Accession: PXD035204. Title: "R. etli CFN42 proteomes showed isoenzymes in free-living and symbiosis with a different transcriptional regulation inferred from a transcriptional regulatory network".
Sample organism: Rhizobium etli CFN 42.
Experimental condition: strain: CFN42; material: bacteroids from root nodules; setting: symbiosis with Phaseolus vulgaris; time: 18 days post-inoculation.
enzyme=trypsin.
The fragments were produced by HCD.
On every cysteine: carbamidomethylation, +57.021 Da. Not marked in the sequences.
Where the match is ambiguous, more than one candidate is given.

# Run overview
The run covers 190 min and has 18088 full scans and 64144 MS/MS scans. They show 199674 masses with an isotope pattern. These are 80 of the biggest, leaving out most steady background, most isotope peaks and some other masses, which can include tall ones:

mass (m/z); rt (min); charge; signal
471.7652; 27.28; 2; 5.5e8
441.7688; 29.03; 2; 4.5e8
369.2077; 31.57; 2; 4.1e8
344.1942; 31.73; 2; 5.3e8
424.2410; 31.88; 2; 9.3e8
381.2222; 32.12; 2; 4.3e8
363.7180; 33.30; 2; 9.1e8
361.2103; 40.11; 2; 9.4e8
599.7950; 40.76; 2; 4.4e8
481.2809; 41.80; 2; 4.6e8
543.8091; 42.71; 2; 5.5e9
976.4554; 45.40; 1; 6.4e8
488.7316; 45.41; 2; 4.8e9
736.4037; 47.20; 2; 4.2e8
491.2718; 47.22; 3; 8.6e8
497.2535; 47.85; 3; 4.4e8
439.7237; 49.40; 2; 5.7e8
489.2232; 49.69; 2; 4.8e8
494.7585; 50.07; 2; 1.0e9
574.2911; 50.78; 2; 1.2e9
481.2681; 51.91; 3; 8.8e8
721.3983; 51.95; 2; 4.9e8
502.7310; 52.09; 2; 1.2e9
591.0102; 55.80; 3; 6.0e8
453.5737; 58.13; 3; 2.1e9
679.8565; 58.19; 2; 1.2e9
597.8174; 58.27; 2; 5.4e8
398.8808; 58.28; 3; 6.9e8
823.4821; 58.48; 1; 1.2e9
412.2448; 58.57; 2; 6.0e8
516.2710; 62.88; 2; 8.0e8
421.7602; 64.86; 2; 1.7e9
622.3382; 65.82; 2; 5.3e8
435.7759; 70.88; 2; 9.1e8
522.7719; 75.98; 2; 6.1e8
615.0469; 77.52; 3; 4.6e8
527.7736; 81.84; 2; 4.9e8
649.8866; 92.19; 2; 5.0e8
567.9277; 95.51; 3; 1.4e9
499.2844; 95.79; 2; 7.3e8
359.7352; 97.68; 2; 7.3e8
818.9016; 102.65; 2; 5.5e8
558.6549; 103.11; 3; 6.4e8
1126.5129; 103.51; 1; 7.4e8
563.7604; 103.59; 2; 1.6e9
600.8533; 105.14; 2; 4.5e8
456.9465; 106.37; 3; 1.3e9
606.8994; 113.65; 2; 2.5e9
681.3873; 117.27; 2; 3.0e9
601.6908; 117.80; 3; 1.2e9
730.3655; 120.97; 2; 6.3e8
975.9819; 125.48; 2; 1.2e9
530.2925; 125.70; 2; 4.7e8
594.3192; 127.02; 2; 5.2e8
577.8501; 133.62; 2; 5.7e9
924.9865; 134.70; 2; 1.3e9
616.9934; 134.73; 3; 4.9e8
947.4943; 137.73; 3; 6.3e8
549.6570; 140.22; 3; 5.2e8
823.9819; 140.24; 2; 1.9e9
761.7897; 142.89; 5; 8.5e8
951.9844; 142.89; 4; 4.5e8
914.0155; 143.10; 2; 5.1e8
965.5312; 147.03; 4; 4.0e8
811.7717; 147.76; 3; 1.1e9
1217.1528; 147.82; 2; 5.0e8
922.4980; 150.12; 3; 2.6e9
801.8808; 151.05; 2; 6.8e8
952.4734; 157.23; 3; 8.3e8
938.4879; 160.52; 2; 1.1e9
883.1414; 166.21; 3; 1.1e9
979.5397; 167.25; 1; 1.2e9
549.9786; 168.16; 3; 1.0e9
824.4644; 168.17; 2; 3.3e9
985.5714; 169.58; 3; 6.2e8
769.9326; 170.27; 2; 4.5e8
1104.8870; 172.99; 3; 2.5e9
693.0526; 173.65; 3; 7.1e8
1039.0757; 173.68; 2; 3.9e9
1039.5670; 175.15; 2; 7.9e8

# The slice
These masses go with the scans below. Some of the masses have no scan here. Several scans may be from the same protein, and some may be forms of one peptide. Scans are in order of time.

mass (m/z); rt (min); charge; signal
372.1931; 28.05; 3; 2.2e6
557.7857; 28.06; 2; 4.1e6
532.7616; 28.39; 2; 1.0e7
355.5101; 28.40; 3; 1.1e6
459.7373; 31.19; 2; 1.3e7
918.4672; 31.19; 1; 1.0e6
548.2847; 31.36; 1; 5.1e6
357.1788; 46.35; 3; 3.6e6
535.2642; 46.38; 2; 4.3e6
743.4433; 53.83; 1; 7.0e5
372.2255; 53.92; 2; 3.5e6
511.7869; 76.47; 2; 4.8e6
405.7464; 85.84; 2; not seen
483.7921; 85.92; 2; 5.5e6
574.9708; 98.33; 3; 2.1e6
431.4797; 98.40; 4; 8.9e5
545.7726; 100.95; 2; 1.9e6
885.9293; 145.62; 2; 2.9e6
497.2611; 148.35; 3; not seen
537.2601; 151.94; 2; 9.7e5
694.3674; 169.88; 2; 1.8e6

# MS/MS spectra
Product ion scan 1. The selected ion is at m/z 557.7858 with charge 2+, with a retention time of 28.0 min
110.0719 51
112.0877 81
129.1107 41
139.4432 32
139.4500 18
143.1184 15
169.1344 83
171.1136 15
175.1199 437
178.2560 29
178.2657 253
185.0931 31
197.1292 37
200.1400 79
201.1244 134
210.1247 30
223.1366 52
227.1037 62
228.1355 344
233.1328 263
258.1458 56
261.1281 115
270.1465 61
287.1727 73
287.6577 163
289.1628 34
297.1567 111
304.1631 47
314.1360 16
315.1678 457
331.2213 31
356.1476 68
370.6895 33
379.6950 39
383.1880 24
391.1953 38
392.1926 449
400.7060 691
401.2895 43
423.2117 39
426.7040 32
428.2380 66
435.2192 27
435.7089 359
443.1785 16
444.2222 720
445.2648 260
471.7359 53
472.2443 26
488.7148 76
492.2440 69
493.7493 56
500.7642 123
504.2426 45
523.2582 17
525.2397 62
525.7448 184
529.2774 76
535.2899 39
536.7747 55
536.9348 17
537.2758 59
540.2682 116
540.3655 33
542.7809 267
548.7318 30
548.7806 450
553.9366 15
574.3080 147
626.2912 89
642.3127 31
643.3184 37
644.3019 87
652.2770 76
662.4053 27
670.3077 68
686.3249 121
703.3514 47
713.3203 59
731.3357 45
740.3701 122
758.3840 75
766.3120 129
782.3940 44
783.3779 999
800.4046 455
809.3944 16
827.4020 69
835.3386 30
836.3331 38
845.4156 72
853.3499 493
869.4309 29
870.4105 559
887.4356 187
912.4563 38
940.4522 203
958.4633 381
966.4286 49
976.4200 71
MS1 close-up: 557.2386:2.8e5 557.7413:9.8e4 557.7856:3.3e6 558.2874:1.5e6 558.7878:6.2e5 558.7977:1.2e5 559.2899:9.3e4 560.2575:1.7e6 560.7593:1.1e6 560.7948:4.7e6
Marked peaks:
  175.1199 y1
  331.2213 y2
  445.2648 y3
  574.3080 y4
  703.3514 y5
  800.4046 y6
  400.7060 y6(2+)
  887.4356 y7
  444.2222 y7(2+)
  500.7642 y8(2+)
  529.2774 y9(2+)
  228.1355 b3
  315.1678 b4
  670.3077 b7
  940.4522 b9
  428.2380 y3-NH3
  686.3249 y5-NH3
  782.3940 y6-H2O
  783.3779 y6-NH3
  392.1926 y6-NH3(2+)
  869.4309 y7-H2O
  870.4105 y7-NH3
  435.2192 y7-H2O(2+)
  435.7089 y7-NH3(2+)
  210.1247 b3-H2O
  297.1567 b4-H2O
  523.2582 b6-H2O
  200.1400 a3
  287.1727 a4
  642.3127 a7
  912.4563 a9
  548.7806 parent-H2O(2+)
  143.1184 int. GI-CO
  171.1136 int. GI
  185.0931 int. SP
  201.1244 int. IS
  227.1037 int. PE
  258.1458 int. GIS
  314.1360 int. SPE
  356.1476 int. PEE
  443.1785 int. SPEE
  626.2912 int. PEENR
  112.0877 Imm-R-NH3
Possible identities:
* GGISPEENRR: high
Protein: Transport secretion system IV, VirB4 protein (virB4a, Q2K2D4)

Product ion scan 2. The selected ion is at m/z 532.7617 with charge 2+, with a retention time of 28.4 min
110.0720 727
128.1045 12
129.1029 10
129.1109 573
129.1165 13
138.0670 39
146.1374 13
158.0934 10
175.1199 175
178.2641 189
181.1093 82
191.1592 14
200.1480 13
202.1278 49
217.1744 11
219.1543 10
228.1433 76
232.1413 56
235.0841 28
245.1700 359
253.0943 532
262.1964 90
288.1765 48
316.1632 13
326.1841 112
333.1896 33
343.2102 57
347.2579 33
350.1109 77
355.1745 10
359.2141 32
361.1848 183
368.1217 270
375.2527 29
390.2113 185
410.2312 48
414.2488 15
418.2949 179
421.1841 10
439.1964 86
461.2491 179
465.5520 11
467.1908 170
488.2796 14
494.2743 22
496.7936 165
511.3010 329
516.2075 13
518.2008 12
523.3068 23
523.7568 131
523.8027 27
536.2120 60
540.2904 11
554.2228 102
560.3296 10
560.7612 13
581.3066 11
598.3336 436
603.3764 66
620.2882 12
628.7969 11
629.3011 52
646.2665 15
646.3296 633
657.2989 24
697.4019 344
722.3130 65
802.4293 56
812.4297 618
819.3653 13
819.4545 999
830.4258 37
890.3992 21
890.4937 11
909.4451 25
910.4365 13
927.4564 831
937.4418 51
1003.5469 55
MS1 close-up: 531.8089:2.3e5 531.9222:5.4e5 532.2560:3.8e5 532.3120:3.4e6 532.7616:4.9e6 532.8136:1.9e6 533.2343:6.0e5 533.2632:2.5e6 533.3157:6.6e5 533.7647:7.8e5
Marked peaks:
  175.1199 y1
  343.2102 y3
  414.2488 y4
  511.3010 y5
  598.3336 y6
  697.4019 y7
  812.4297 y8
  927.4564 y9
  253.0943 b2
  368.1217 b3
  467.1908 b4
  554.2228 b5
  722.3130 b7
  819.3653 b8
  890.3992 b9
  158.0934 y1-NH3
  326.1841 y3-NH3
  494.2743 y5-NH3
  581.3066 y6-NH3
  909.4451 y9-H2O
  910.4365 y9-NH3
  235.0841 b2-H2O
  350.1109 b3-H2O
  536.2120 b5-H2O
  439.1964 a4
  523.7568 parent-H2O(2+)
  110.0720 Imm-H
Possible identities:
* HDDVSPAPAR: high
Protein: Transport secretion system IV, VirB4 protein (virB4a, Q2K2D4)

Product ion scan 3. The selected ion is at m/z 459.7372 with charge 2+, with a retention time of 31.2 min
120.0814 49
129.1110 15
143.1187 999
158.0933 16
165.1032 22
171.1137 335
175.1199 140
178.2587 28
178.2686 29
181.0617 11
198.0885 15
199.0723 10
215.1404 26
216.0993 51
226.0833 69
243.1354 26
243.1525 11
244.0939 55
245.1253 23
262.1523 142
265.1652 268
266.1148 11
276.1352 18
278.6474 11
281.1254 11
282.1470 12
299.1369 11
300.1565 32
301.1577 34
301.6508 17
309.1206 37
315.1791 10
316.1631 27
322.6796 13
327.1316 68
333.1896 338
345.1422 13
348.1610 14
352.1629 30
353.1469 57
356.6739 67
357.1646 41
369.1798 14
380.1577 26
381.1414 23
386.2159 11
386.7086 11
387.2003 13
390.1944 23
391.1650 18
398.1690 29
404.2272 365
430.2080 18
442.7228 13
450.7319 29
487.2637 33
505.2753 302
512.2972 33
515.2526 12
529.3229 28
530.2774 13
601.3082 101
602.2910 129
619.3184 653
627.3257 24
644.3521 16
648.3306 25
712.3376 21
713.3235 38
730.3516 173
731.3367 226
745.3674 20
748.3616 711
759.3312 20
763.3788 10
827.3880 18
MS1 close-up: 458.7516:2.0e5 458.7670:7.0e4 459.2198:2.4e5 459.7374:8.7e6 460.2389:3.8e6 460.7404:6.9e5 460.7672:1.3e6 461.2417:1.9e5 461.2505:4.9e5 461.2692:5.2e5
Marked peaks:
  175.1199 y1
  262.1523 y2
  333.1896 y3
  404.2272 y4
  505.2753 y5
  619.3184 y6
  748.3616 y7
  171.1137 b2
  300.1565 b3
  515.2526 b5
  158.0933 y1-NH3
  245.1253 y2-NH3
  315.1791 y3-H2O
  316.1631 y3-NH3
  386.2159 y4-H2O
  387.2003 y4-NH3
  487.2637 y5-H2O
  601.3082 y6-H2O
  602.2910 y6-NH3
  301.1577 y6-H2O(2+)
  301.6508 y6-NH3(2+)
  730.3516 y7-H2O
  731.3367 y7-NH3
  282.1470 b3-H2O
  143.1187 a2
  450.7319 parent-H2O(2+)
  198.0885 int. NT-H2O
  215.1404 int. LE-CO
  216.0993 int. NT
  226.0833 int. EN-H2O
  243.1354 int. LE
  244.0939 int. EN
  327.1316 int. ENT-H2O
  345.1422 int. ENT
Possible identities:
* GLENTAASR: high
Protein: Transport secretion system IV, VirB4 protein (virB4a, Q2K2D4)

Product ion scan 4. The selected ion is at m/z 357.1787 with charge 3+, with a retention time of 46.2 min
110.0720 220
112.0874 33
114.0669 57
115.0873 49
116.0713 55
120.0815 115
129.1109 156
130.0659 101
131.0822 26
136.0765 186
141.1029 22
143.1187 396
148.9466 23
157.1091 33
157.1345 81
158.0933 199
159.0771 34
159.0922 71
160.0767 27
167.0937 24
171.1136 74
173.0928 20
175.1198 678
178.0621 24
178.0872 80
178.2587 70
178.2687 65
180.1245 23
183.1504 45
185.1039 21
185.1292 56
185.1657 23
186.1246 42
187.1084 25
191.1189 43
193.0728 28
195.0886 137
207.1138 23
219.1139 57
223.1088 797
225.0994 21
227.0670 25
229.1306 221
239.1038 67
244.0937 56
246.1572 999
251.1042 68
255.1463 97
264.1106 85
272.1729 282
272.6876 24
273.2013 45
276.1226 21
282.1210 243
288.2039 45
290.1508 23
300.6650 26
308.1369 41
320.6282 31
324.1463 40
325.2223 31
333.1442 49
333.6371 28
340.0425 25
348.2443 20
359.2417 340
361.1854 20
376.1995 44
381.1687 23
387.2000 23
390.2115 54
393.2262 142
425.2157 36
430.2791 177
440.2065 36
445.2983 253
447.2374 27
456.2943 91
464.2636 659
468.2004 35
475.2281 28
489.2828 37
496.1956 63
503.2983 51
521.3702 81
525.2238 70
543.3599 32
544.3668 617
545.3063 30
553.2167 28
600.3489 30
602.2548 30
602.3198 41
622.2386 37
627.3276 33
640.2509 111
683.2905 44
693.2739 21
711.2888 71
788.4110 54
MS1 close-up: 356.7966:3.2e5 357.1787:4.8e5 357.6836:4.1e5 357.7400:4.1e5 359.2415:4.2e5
Marked peaks:
  175.1198 y1
  246.1572 y2
  359.2417 y3
  180.1245 y3(2+)
  430.2791 y4
  545.3063 y5
  788.4110 y7
  282.1210 b3
  468.2004 b4
  525.2238 b5
  640.2509 b6
  320.6282 b6(2+)
  711.2888 b7
  157.1091 y1-H2O
  158.0933 y1-NH3
  229.1306 y2-NH3
  264.1106 b3-H2O
  622.2386 b6-H2O
  693.2739 b7-H2O
  440.2065 a4
  683.2905 a7
  244.0937 int. GDA
  381.1687 int. GHW
  496.1956 int. HWGD
  110.0720 Imm-H
  112.0874 Imm-R-NH3
  159.0922 Imm-W
Possible identities:
* SGHWGDAIAR: high
Protein: Transport secretion system IV, VirB4 protein (virB4a, Q2K2D4)

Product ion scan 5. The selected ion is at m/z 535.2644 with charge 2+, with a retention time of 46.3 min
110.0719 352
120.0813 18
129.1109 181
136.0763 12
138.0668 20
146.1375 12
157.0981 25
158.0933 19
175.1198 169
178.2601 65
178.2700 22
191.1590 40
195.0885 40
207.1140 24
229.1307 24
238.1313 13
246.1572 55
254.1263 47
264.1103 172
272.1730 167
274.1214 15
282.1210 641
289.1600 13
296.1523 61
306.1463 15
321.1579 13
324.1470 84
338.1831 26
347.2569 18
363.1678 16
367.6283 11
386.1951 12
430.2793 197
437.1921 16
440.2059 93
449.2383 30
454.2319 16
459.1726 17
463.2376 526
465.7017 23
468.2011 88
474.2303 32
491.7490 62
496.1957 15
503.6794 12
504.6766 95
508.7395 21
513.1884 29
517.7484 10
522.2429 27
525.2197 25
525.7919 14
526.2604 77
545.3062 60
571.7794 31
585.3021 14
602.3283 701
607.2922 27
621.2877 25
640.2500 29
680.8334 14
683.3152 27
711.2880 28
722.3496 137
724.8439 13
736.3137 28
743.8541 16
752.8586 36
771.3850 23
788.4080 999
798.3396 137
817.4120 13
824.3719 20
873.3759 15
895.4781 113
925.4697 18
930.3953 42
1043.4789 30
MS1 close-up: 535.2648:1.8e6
The same neutral mass as scan 4, in a different charge state and at about the same time. The peaks in common include scan 4's b5, b6, b7, y1, y2, y4, y5 and y7.
Marked peaks:
  175.1198 y1
  246.1572 y2
  430.2793 y4
  545.3062 y5
  602.3283 y6
  788.4080 y7
  925.4697 y8
  463.2376 y8(2+)
  491.7490 y9(2+)
  282.1210 b3
  468.2011 b4
  525.2197 b5
  640.2500 b6
  711.2880 b7
  824.3719 b8
  158.0933 y1-NH3
  229.1307 y2-NH3
  585.3021 y6-NH3
  771.3850 y7-NH3
  386.1951 y7-NH3(2+)
  454.2319 y8-H2O(2+)
  264.1103 b3-H2O
  254.1263 a3
  440.2059 a4
  526.2604 parent-H2O(2+)
  195.0885 int. GH
  296.1523 int. HW-CO
  324.1470 int. HW
  496.1957 int. HWGD
  110.0719 Imm-H
Possible identities:
* SGHWGDAIAR: high
Protein: Transport secretion system IV, VirB4 protein (virB4a, Q2K2D4)

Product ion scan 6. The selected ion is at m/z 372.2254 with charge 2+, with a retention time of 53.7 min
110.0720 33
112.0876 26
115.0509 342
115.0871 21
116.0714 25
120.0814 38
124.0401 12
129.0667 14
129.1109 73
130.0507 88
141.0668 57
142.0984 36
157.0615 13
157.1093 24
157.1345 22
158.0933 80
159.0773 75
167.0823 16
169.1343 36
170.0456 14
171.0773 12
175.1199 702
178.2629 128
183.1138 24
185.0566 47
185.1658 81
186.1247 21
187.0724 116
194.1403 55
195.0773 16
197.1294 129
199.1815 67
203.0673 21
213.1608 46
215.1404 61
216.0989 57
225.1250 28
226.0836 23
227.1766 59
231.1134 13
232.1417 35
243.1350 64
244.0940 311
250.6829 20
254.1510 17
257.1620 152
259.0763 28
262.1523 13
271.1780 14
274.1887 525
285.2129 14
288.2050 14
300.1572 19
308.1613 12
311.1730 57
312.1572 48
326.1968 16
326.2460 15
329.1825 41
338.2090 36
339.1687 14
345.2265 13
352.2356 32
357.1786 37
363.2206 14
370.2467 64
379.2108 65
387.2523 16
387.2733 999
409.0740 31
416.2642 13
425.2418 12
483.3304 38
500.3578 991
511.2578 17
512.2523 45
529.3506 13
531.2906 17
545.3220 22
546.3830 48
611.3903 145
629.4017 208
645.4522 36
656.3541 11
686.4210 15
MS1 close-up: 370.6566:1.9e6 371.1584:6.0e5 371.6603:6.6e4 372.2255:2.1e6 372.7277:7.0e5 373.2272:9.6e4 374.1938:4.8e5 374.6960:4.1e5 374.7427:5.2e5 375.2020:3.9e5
Marked peaks:
  175.1199 y1
  274.1887 y2
  387.2733 y3
  500.3578 y4
  250.6829 y4(2+)
  629.4017 y5
  686.4210 y6
  115.0509 b2
  244.0940 b3
  357.1786 b4
  157.1093 y1-H2O
  158.0933 y1-NH3
  257.1620 y2-NH3
  370.2467 y3-NH3
  483.3304 y4-NH3
  611.3903 y5-H2O
  226.0836 b3-H2O
  339.1687 b4-H2O
  216.0989 a3
  329.1825 a4
  363.2206 parent-H2O(2+)
  159.0773 int. GE-CO
  185.1658 int. LV-CO
  187.0724 int. GE
  199.1815 int. LL-CO
  213.1608 int. LV
  215.1404 int. EL-CO
  225.1250 int. EL-H2O
  227.1766 int. LL
  243.1350 int. EL
  300.1572 int. GEL
  326.2460 int. LLV
  112.0876 Imm-R-NH3
Possible identities:
* GGELLVR: fairly high
Protein: Transport secretion system IV, VirB4 protein (virB4a, Q2K2D4)

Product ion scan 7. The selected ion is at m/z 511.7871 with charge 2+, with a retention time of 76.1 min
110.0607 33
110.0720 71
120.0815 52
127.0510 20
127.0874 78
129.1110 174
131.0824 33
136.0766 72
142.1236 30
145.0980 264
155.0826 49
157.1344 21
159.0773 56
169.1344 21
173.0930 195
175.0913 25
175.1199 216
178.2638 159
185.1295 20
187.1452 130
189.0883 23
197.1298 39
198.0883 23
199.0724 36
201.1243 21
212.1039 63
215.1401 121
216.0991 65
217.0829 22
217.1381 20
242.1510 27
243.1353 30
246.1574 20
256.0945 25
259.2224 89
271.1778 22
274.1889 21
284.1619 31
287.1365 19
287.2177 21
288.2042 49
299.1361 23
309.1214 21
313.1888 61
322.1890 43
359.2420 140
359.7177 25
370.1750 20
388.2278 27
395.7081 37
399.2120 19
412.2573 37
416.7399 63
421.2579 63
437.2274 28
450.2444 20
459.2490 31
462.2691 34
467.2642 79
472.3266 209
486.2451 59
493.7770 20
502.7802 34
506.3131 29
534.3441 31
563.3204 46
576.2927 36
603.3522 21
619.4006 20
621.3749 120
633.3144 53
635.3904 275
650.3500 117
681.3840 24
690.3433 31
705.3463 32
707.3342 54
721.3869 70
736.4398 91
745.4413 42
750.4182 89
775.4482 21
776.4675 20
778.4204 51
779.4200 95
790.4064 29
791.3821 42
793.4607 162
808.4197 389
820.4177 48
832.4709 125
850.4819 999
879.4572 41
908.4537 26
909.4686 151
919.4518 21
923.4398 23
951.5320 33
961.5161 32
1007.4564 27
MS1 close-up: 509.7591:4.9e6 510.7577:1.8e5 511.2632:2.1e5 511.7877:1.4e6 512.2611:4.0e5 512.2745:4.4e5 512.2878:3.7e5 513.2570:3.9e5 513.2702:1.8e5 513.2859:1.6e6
Marked peaks:
  175.1199 y1
  288.2042 y2
  359.2420 y3
  472.3266 y4
  635.3904 y5
  736.4398 y6
  793.4607 y7
  850.4819 y8
  951.5320 y9
  173.0930 b2
  287.1365 b4
  271.1778 y2-NH3
  359.7177 y6-H2O(2+)
  775.4482 y7-H2O
  388.2278 y7-H2O(2+)
  832.4709 y8-H2O
  416.7399 y8-H2O(2+)
  467.2642 y9-H2O(2+)
  155.0826 b2-H2O
  212.1039 b3-H2O
  370.1750 b5-H2O
  145.0980 a2
  502.7802 parent-H2O(2+)
  131.0824 int. TG-CO
  157.1344 int. LA-CO
  159.0773 int. TG
  185.1295 int. LA
  198.0883 int. TGG-H2O
  216.0991 int. TGG
  136.0766 Imm-Y
Possible identities:
* ATGGTYLALR: high
Protein: Transport secretion system IV, VirB4 protein (virB4a, Q2K2D4)

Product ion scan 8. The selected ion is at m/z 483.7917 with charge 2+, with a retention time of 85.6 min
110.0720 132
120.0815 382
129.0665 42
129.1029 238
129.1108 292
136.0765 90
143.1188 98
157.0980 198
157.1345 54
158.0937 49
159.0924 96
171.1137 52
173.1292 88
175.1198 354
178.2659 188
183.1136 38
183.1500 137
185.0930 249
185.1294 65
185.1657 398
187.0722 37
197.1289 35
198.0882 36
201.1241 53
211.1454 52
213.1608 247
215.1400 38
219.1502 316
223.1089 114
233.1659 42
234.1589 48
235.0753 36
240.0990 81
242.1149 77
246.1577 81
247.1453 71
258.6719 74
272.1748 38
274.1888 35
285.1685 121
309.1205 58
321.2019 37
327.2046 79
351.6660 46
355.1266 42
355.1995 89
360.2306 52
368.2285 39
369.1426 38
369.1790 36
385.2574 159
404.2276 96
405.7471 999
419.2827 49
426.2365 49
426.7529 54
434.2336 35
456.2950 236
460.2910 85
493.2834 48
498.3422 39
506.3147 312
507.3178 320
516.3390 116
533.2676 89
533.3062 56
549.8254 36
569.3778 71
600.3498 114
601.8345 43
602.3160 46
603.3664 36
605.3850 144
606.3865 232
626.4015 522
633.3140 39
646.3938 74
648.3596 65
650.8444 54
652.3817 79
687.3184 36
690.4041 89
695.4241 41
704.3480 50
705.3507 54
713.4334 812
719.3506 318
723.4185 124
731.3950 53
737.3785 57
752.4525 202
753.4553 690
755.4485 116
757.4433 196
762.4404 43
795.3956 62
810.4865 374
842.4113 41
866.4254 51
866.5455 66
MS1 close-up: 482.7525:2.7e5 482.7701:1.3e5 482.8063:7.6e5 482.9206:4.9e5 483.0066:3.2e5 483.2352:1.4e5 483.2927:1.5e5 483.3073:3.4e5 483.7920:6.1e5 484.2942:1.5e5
Marked peaks:
  175.1198 y1
  385.2574 y3
  456.2950 y4
  569.3778 y5
  626.4015 y6
  713.4334 y7
  810.4865 y8
  405.7471 y8(2+)
  157.0980 b2
  158.0937 y1-NH3
  368.2285 y3-NH3
  695.4241 y7-H2O
  493.2834 b6-H2O
  129.1029 a2
  242.1149 int. PSG
  355.1995 int. PSGL
  426.2365 int. PSGLA
Possible identities:
* GVPSGLAPLR: high
Protein: Transport secretion system IV, VirB4 protein (virB4a, Q2K2D4)

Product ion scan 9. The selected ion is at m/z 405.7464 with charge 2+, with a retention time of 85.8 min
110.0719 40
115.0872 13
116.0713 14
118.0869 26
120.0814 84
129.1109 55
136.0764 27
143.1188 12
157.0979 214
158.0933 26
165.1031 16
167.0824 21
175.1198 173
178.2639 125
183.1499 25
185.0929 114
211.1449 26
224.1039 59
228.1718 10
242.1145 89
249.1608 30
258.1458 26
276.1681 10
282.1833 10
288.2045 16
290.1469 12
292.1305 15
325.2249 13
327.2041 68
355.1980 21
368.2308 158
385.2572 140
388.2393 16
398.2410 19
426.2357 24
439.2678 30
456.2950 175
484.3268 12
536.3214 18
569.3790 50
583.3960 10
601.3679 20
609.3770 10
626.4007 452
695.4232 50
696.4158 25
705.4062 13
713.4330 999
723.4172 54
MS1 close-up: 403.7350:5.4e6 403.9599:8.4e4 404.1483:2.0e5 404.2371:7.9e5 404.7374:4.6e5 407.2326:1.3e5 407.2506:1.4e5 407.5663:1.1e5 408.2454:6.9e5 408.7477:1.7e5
Relative to scan 8, this peptide measures about 156.09 Da lighter. Recurring here: that scan's y1, y3, y4, y5, y6 and y7.
Marked peaks:
  175.1198 y1
  288.2045 y2
  385.2572 y3
  456.2950 y4
  569.3790 y5
  626.4007 y6
  713.4330 y7
  185.0929 b2
  242.1145 b3
  355.1980 b4
  426.2357 b5
  158.0933 y1-NH3
  368.2308 y3-NH3
  439.2678 y4-NH3
  609.3770 y6-NH3
  695.4232 y7-H2O
  167.0824 b2-H2O
  224.1039 b3-H2O
  157.0979 a2
  327.2041 a4
  398.2410 a5
  183.1499 int. PL-CO
  211.1449 int. PL
  258.1458 int. SGL
  282.1833 int. LAP
Possible identities:
* PSGLAPLR: high
Protein: Transport secretion system IV, VirB4 protein (virB4a, Q2K2D4)

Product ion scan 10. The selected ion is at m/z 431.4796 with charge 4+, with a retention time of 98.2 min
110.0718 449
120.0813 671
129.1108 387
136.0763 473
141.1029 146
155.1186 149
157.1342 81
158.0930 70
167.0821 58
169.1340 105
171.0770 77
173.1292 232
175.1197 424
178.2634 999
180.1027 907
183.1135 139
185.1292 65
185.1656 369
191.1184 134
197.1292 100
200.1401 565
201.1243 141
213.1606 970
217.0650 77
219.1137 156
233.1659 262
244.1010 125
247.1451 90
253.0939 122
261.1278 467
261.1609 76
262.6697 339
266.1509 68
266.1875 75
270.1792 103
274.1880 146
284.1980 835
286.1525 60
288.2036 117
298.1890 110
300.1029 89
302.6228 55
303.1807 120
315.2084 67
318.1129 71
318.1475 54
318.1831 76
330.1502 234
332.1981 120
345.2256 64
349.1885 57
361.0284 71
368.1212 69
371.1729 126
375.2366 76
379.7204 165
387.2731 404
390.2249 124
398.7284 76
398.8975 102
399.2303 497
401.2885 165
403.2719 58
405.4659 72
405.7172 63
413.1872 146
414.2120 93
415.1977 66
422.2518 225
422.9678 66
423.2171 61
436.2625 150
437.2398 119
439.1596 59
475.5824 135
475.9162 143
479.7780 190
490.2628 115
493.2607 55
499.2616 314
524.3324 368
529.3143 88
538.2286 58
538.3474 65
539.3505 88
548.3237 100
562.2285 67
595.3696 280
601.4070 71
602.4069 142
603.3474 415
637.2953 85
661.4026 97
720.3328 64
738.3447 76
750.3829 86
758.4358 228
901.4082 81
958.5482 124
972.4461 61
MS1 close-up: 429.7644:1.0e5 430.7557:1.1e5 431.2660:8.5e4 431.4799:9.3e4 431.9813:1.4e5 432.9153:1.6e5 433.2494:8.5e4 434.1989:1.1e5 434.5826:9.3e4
Marked peaks:
  175.1197 y1
  274.1880 y2
  387.2731 y3
  524.3324 y4
  262.6697 y4(2+)
  595.3696 y5
  298.1890 y5(2+)
  758.4358 y6
  379.7204 y6(2+)
  436.2625 y7(2+)
  958.5482 y8
  479.7780 y8(2+)
  529.3143 y9(2+)
  398.8975 y10(3+)
  437.2398 y11(3+)
  475.5824 y12(3+)
  499.2616 y13(3+)
  158.0930 y1-NH3
  200.1401 a2
  368.1212 int. DDH
  439.1596 int. ADDH
  110.0718 Imm-H
  136.0763 Imm-Y
  475.9162 y12(3+) 13C
Possible identities:
* NIADDHVSLYAHLVR: high
Protein: Transport secretion system IV, VirB4 protein (virB4a, Q2K2D4)

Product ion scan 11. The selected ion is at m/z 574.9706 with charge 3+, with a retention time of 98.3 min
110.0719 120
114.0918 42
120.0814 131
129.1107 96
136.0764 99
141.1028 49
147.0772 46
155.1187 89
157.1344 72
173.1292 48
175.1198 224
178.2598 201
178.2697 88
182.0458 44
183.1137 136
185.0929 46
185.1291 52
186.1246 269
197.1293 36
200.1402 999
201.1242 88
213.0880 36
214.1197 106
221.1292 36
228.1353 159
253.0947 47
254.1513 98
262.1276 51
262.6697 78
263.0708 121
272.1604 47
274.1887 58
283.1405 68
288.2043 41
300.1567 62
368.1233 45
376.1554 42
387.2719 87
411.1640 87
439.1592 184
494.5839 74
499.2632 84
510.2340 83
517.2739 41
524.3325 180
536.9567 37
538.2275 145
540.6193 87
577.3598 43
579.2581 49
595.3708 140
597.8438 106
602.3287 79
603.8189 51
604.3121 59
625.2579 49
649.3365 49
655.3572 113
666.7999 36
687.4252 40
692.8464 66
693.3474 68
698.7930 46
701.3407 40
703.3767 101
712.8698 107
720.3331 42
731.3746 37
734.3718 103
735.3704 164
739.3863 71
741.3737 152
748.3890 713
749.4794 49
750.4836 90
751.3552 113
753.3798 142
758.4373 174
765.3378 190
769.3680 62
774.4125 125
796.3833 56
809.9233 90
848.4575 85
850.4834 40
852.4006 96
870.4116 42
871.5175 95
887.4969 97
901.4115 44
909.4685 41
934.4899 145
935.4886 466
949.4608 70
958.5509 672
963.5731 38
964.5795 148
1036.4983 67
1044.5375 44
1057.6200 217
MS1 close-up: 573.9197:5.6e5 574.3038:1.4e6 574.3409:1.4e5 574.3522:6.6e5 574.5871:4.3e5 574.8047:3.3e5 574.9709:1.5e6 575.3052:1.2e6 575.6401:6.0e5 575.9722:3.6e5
The same neutral mass as scan 10, in a different charge state and at about the same time. Recurring here: that scan's y2, y3, y4, y4(2+), y5, y6, y8 and y13(3+).
Marked peaks:
  175.1198 y1
  274.1887 y2
  387.2719 y3
  524.3325 y4
  262.6697 y4(2+)
  595.3708 y5
  758.4373 y6
  871.5175 y7
  958.5509 y8
  1057.6200 y9
  597.8438 y10(2+)
  655.3572 y11(2+)
  712.8698 y12(2+)
  748.3890 y13(2+)
  499.2632 y13(3+)
  536.9567 y14(3+)
  228.1353 b2
  739.3863 y13-H2O(2+)
  200.1402 a2
  157.1344 int. IA-CO
  173.1292 int. SL-CO
  183.1137 int. SL-H2O
  185.1291 int. IA
  201.1242 int. SL
  253.0947 int. DH
  300.1567 int. IAD
  368.1233 int. DDH
  439.1592 int. ADDH
  110.0719 Imm-H
  136.0764 Imm-Y
Possible identities:
* NIADDHVSLYAHLVR: high
Protein: Transport secretion system IV, VirB4 protein (virB4a, Q2K2D4)

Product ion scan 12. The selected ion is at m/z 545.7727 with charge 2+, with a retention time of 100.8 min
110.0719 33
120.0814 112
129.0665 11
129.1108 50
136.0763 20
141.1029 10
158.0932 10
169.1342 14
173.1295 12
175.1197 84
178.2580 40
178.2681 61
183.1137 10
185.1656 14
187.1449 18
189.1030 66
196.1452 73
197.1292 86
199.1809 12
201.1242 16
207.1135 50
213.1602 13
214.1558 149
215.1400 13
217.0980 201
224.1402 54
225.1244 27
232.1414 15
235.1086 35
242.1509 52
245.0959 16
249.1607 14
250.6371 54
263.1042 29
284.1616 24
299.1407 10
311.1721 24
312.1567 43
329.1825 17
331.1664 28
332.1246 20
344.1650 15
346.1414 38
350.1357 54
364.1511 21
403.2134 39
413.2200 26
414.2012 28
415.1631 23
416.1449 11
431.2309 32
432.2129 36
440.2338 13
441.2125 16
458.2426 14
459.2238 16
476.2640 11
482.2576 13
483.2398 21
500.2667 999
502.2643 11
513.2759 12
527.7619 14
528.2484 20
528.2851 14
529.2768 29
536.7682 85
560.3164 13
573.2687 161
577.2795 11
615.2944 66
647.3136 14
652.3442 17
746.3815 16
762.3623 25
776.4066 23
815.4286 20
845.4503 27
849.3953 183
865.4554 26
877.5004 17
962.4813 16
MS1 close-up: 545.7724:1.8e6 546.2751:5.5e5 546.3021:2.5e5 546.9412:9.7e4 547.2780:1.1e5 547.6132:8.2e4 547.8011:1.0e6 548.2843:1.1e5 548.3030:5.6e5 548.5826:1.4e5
Marked peaks:
  175.1197 y1
  403.2134 y3
  500.2667 y4
  250.6371 y4(2+)
  615.2944 y5
  762.3623 y6
  849.3953 y7
  962.4813 y8
  242.1509 b2
  329.1825 b3
  158.0932 y1-NH3
  482.2576 y4-H2O
  483.2398 y4-NH3
  224.1402 b2-H2O
  225.1244 b2-NH3
  311.1721 b3-H2O
  312.1567 b3-NH3
  458.2426 b4-H2O
  459.2238 b4-NH3
  573.2687 b5-H2O
  214.1558 a2
  536.7682 parent-H2O(2+)
  173.1295 int. LS-CO
  183.1137 int. LS-H2O
  201.1242 int. LS
  207.1135 int. SF-CO
  217.0980 int. SF-H2O
  235.1086 int. SF
  263.1042 int. FD
  332.1246 int. SFD-H2O
  350.1357 int. SFD
  120.0814 Imm-F
Possible identities:
* QLSFDPPMR: high
Protein: Transport secretion system IV, VirB4 protein (virB4a, Q2K2D4)

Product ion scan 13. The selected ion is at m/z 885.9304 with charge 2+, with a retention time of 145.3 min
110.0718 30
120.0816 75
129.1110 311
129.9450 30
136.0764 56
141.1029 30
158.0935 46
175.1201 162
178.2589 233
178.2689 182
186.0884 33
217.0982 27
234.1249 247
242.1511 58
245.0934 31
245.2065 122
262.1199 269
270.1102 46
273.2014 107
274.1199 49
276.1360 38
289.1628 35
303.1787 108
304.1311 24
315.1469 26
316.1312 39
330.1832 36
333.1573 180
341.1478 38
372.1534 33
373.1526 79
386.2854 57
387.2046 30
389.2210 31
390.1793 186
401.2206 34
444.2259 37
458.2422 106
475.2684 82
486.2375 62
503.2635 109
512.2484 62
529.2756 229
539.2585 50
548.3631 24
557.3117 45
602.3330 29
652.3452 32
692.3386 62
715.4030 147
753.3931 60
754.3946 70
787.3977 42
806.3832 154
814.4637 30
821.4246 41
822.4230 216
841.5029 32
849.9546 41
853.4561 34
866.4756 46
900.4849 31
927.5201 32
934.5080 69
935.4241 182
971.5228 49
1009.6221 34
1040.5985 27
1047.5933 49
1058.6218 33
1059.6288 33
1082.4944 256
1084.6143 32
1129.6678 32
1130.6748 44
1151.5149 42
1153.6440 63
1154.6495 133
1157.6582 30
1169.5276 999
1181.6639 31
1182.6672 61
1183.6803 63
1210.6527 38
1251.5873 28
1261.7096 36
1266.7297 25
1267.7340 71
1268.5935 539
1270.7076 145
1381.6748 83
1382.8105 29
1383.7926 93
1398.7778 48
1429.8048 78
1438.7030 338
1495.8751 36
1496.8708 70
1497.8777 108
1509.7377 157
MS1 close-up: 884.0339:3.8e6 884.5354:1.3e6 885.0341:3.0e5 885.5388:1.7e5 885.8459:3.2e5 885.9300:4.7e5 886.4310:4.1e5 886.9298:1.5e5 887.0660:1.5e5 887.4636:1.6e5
Marked peaks:
  175.1201 y1
  303.1787 y3
  529.2756 y5
  692.3386 y6
  806.3832 y7
  935.4241 y8
  1082.4944 y9
  1169.5276 y10
  1268.5935 y11
  1381.6748 y12
  1438.7030 y13
  1509.7377 y14
  262.1199 b2
  333.1573 b3
  390.1793 b4
  503.2635 b5
  602.3330 b6
  158.0935 y1-NH3
  512.2484 y5-NH3
  1151.5149 y10-H2O
  245.0934 b2-NH3
  315.1469 b3-H2O
  316.1312 b3-NH3
  373.1526 b4-NH3
  486.2375 b5-NH3
  234.1249 a2
  475.2684 a5
  242.1511 int. AGL
  276.1360 int. FAG
  389.2210 int. FAGL
  120.0816 Imm-F
  136.0764 Imm-Y
Possible identities:
* NFAGLVSFENYPEGAR: high
Protein: Transport secretion system IV, VirB4 protein (virB4a, Q2K2D4)

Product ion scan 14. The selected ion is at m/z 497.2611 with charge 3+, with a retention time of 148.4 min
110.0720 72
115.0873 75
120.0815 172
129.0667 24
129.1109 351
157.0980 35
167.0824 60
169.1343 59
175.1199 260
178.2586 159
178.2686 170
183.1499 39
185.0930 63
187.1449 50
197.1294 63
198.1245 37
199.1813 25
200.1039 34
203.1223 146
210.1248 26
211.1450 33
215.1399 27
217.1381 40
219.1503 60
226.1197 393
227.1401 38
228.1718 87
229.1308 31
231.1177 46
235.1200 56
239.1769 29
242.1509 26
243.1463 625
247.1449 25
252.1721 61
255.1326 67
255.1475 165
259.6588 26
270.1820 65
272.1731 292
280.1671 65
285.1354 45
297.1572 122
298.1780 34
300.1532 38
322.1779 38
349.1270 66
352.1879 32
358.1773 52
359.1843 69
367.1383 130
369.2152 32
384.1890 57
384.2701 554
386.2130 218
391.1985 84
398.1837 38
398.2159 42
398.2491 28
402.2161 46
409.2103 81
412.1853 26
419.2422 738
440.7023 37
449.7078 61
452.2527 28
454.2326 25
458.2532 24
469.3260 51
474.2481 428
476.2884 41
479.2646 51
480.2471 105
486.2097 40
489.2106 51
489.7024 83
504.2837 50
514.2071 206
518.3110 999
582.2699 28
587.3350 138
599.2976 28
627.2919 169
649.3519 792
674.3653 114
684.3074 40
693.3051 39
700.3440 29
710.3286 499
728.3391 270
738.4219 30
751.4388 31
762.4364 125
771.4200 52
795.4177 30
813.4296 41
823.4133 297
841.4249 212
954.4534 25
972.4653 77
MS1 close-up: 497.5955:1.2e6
Marked peaks:
  175.1199 y1
  272.1731 y2
  419.2422 y3
  210.1248 y3(2+)
  518.3110 y4
  259.6588 y4(2+)
  649.3519 y5
  762.4364 y6
  367.1383 b3
  514.2071 b4
  627.2919 b5
  728.3391 b6
  841.4249 b7
  972.4653 b8
  255.1475 y2-NH3
  402.2161 y3-NH3
  349.1270 b3-H2O
  710.3286 b6-H2O
  823.4133 b7-H2O
  954.4534 b8-H2O
  486.2097 a4
  599.2976 a5
  700.3440 a6
  813.4296 a7
  187.1449 int. LT-CO
  197.1294 int. LT-H2O
  203.1223 int. MV-CO
  215.1399 int. LT
  219.1503 int. VF-CO
  231.1177 int. MV
  247.1449 int. VF
  285.1354 int. HF
  110.0720 Imm-H
  120.0815 Imm-F
Possible identities:
* NDHFLTLMVFPR: high
Protein: Transport secretion system IV, VirB4 protein (virB4a, Q2K2D4)

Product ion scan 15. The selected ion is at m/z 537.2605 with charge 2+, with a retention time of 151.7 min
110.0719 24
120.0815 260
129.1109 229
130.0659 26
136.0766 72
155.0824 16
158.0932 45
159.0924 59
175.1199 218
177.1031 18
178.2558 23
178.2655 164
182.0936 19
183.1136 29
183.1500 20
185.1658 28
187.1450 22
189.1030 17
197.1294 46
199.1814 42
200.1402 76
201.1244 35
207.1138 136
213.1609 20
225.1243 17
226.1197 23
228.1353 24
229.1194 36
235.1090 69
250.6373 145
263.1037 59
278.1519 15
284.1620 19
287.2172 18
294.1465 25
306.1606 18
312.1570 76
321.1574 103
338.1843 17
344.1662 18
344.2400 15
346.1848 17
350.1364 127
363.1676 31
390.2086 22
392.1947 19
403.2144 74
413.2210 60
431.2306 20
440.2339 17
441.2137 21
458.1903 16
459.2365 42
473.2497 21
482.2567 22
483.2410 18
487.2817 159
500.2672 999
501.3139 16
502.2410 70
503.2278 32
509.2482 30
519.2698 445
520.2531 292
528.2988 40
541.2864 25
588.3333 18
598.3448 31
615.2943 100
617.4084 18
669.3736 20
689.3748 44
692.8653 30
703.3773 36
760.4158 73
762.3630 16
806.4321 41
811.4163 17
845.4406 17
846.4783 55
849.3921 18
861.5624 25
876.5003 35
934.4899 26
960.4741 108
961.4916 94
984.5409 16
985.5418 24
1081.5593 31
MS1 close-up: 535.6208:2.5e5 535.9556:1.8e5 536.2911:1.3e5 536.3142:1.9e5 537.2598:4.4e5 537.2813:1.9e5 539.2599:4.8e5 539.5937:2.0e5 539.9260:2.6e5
Against scan 12, this peptide measures about 17.02 Da lighter. The peaks in common include scan 12's y1, y3, y4, y4(2+), y5, y6 and y7. Moved by the same mass: that scan's b2 to 225.1243, b3 to 312.1570.
Marked peaks:
  175.1199 y1
  306.1606 y2
  403.2144 y3
  500.2672 y4
  250.6373 y4(2+)
  615.2943 y5
  762.3630 y6
  849.3921 y7
  225.1243 b2
  312.1570 b3
  158.0932 y1-NH3
  482.2567 y4-H2O
  483.2410 y4-NH3
  207.1138 b2-H2O
  294.1465 b3-H2O
  441.2137 b4-H2O
  197.1294 a2
  284.1620 a3
  350.1364 int. SFD
  120.0815 Imm-F
Possible identities:
* [Gln->pyro-Glu]-QLSFDPPMR: high
Protein: Transport secretion system IV, VirB4 protein (virB4a, Q2K2D4)

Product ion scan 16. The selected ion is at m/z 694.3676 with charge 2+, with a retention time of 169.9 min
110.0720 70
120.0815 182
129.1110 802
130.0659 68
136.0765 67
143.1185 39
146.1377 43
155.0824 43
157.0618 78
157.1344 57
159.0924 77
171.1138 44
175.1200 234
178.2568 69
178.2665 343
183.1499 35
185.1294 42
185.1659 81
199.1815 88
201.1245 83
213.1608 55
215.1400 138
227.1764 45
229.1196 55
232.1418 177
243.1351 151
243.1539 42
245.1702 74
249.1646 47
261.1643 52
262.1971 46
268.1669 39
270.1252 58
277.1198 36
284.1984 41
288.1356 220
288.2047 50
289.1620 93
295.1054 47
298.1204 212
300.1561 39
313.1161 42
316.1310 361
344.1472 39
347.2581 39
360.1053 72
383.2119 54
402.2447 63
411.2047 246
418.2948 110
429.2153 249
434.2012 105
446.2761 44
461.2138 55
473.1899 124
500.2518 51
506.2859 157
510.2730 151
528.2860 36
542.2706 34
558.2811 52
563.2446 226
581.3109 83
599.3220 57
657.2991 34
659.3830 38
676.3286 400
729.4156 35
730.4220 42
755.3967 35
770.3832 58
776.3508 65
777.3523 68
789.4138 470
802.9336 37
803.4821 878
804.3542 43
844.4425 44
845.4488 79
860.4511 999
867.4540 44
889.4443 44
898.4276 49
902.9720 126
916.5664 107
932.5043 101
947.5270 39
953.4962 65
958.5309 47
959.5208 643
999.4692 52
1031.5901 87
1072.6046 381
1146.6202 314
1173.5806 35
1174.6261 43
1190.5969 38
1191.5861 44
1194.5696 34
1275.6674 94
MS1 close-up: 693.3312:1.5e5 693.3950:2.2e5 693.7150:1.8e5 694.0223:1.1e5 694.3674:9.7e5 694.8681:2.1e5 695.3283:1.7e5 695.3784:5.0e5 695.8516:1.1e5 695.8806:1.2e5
Marked peaks:
  175.1200 y1
  232.1418 y2
  434.2012 y4
  563.2446 y5
  676.3286 y6
  789.4138 y7
  860.4511 y8
  959.5208 y9
  1072.6046 y10
  316.1310 b2
  429.2153 b3
  528.2860 b4
  599.3220 b5
  298.1204 b2-H2O
  411.2047 b3-H2O
  510.2730 b4-H2O
  581.3109 b5-H2O
  288.1356 a2
  143.1185 int. VA-CO
  157.1344 int. AL-CO
  171.1138 int. VA
  185.1294 int. AL
  185.1659 int. LV-CO
  199.1815 int. LI-CO
  213.1608 int. LV
  227.1764 int. LI
  284.1984 int. LVA
  159.0924 Imm-W
Possible identities:
* EWLVALIESDGR: high
Protein: Transport secretion system IV, VirB4 protein (virB4a, Q2K2D4)
Another precursor seems to contribute: IEDDLPFLSALR/2 at m/z 694.88, with b2 243.1351, y2 288.2047, y4 446.2761, b4 473.1899, y7 803.4821, y8 916.5664, y9 1031.5901, y10 1146.6202, y11 1275.6674

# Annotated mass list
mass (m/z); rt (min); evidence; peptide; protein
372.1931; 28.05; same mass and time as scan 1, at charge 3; GGISPEENRR; virB4a
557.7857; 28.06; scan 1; GGISPEENRR; virB4a
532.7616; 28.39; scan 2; HDDVSPAPAR; virB4a
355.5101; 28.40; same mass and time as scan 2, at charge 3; HDDVSPAPAR; virB4a
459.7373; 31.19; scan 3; GLENTAASR; virB4a
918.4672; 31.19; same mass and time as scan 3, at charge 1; GLENTAASR; virB4a
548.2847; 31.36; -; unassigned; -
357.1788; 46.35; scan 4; SGHWGDAIAR; virB4a
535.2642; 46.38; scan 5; SGHWGDAIAR; virB4a
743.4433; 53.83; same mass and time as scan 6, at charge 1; GGELLVR; virB4a
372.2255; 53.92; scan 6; GGELLVR; virB4a
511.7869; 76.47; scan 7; ATGGTYLALR; virB4a
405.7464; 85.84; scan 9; PSGLAPLR; virB4a
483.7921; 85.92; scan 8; GVPSGLAPLR; virB4a
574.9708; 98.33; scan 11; NIADDHVSLYAHLVR; virB4a
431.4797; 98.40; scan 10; NIADDHVSLYAHLVR; virB4a
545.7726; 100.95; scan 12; QLSFDPPMR; virB4a
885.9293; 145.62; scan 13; NFAGLVSFENYPEGAR; virB4a
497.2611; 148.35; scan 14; NDHFLTLMVFPR; virB4a
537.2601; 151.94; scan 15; [Gln->pyro-Glu]-QLSFDPPMR; virB4a
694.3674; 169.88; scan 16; EWLVALIESDGR; virB4a

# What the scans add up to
- Scans 1, 2, 3, 4, 5, 6, 7, 8, 9, 10, 11, 12, 13, 14, 15 and 16: 13 peptides of Transport secretion system IV, VirB4 protein (virB4a, Q2K2D4). These scans cover residues 66-90, 116-127, 383-408, 469-485, 487-505, 510-531 and 539-547 of its 789 residues.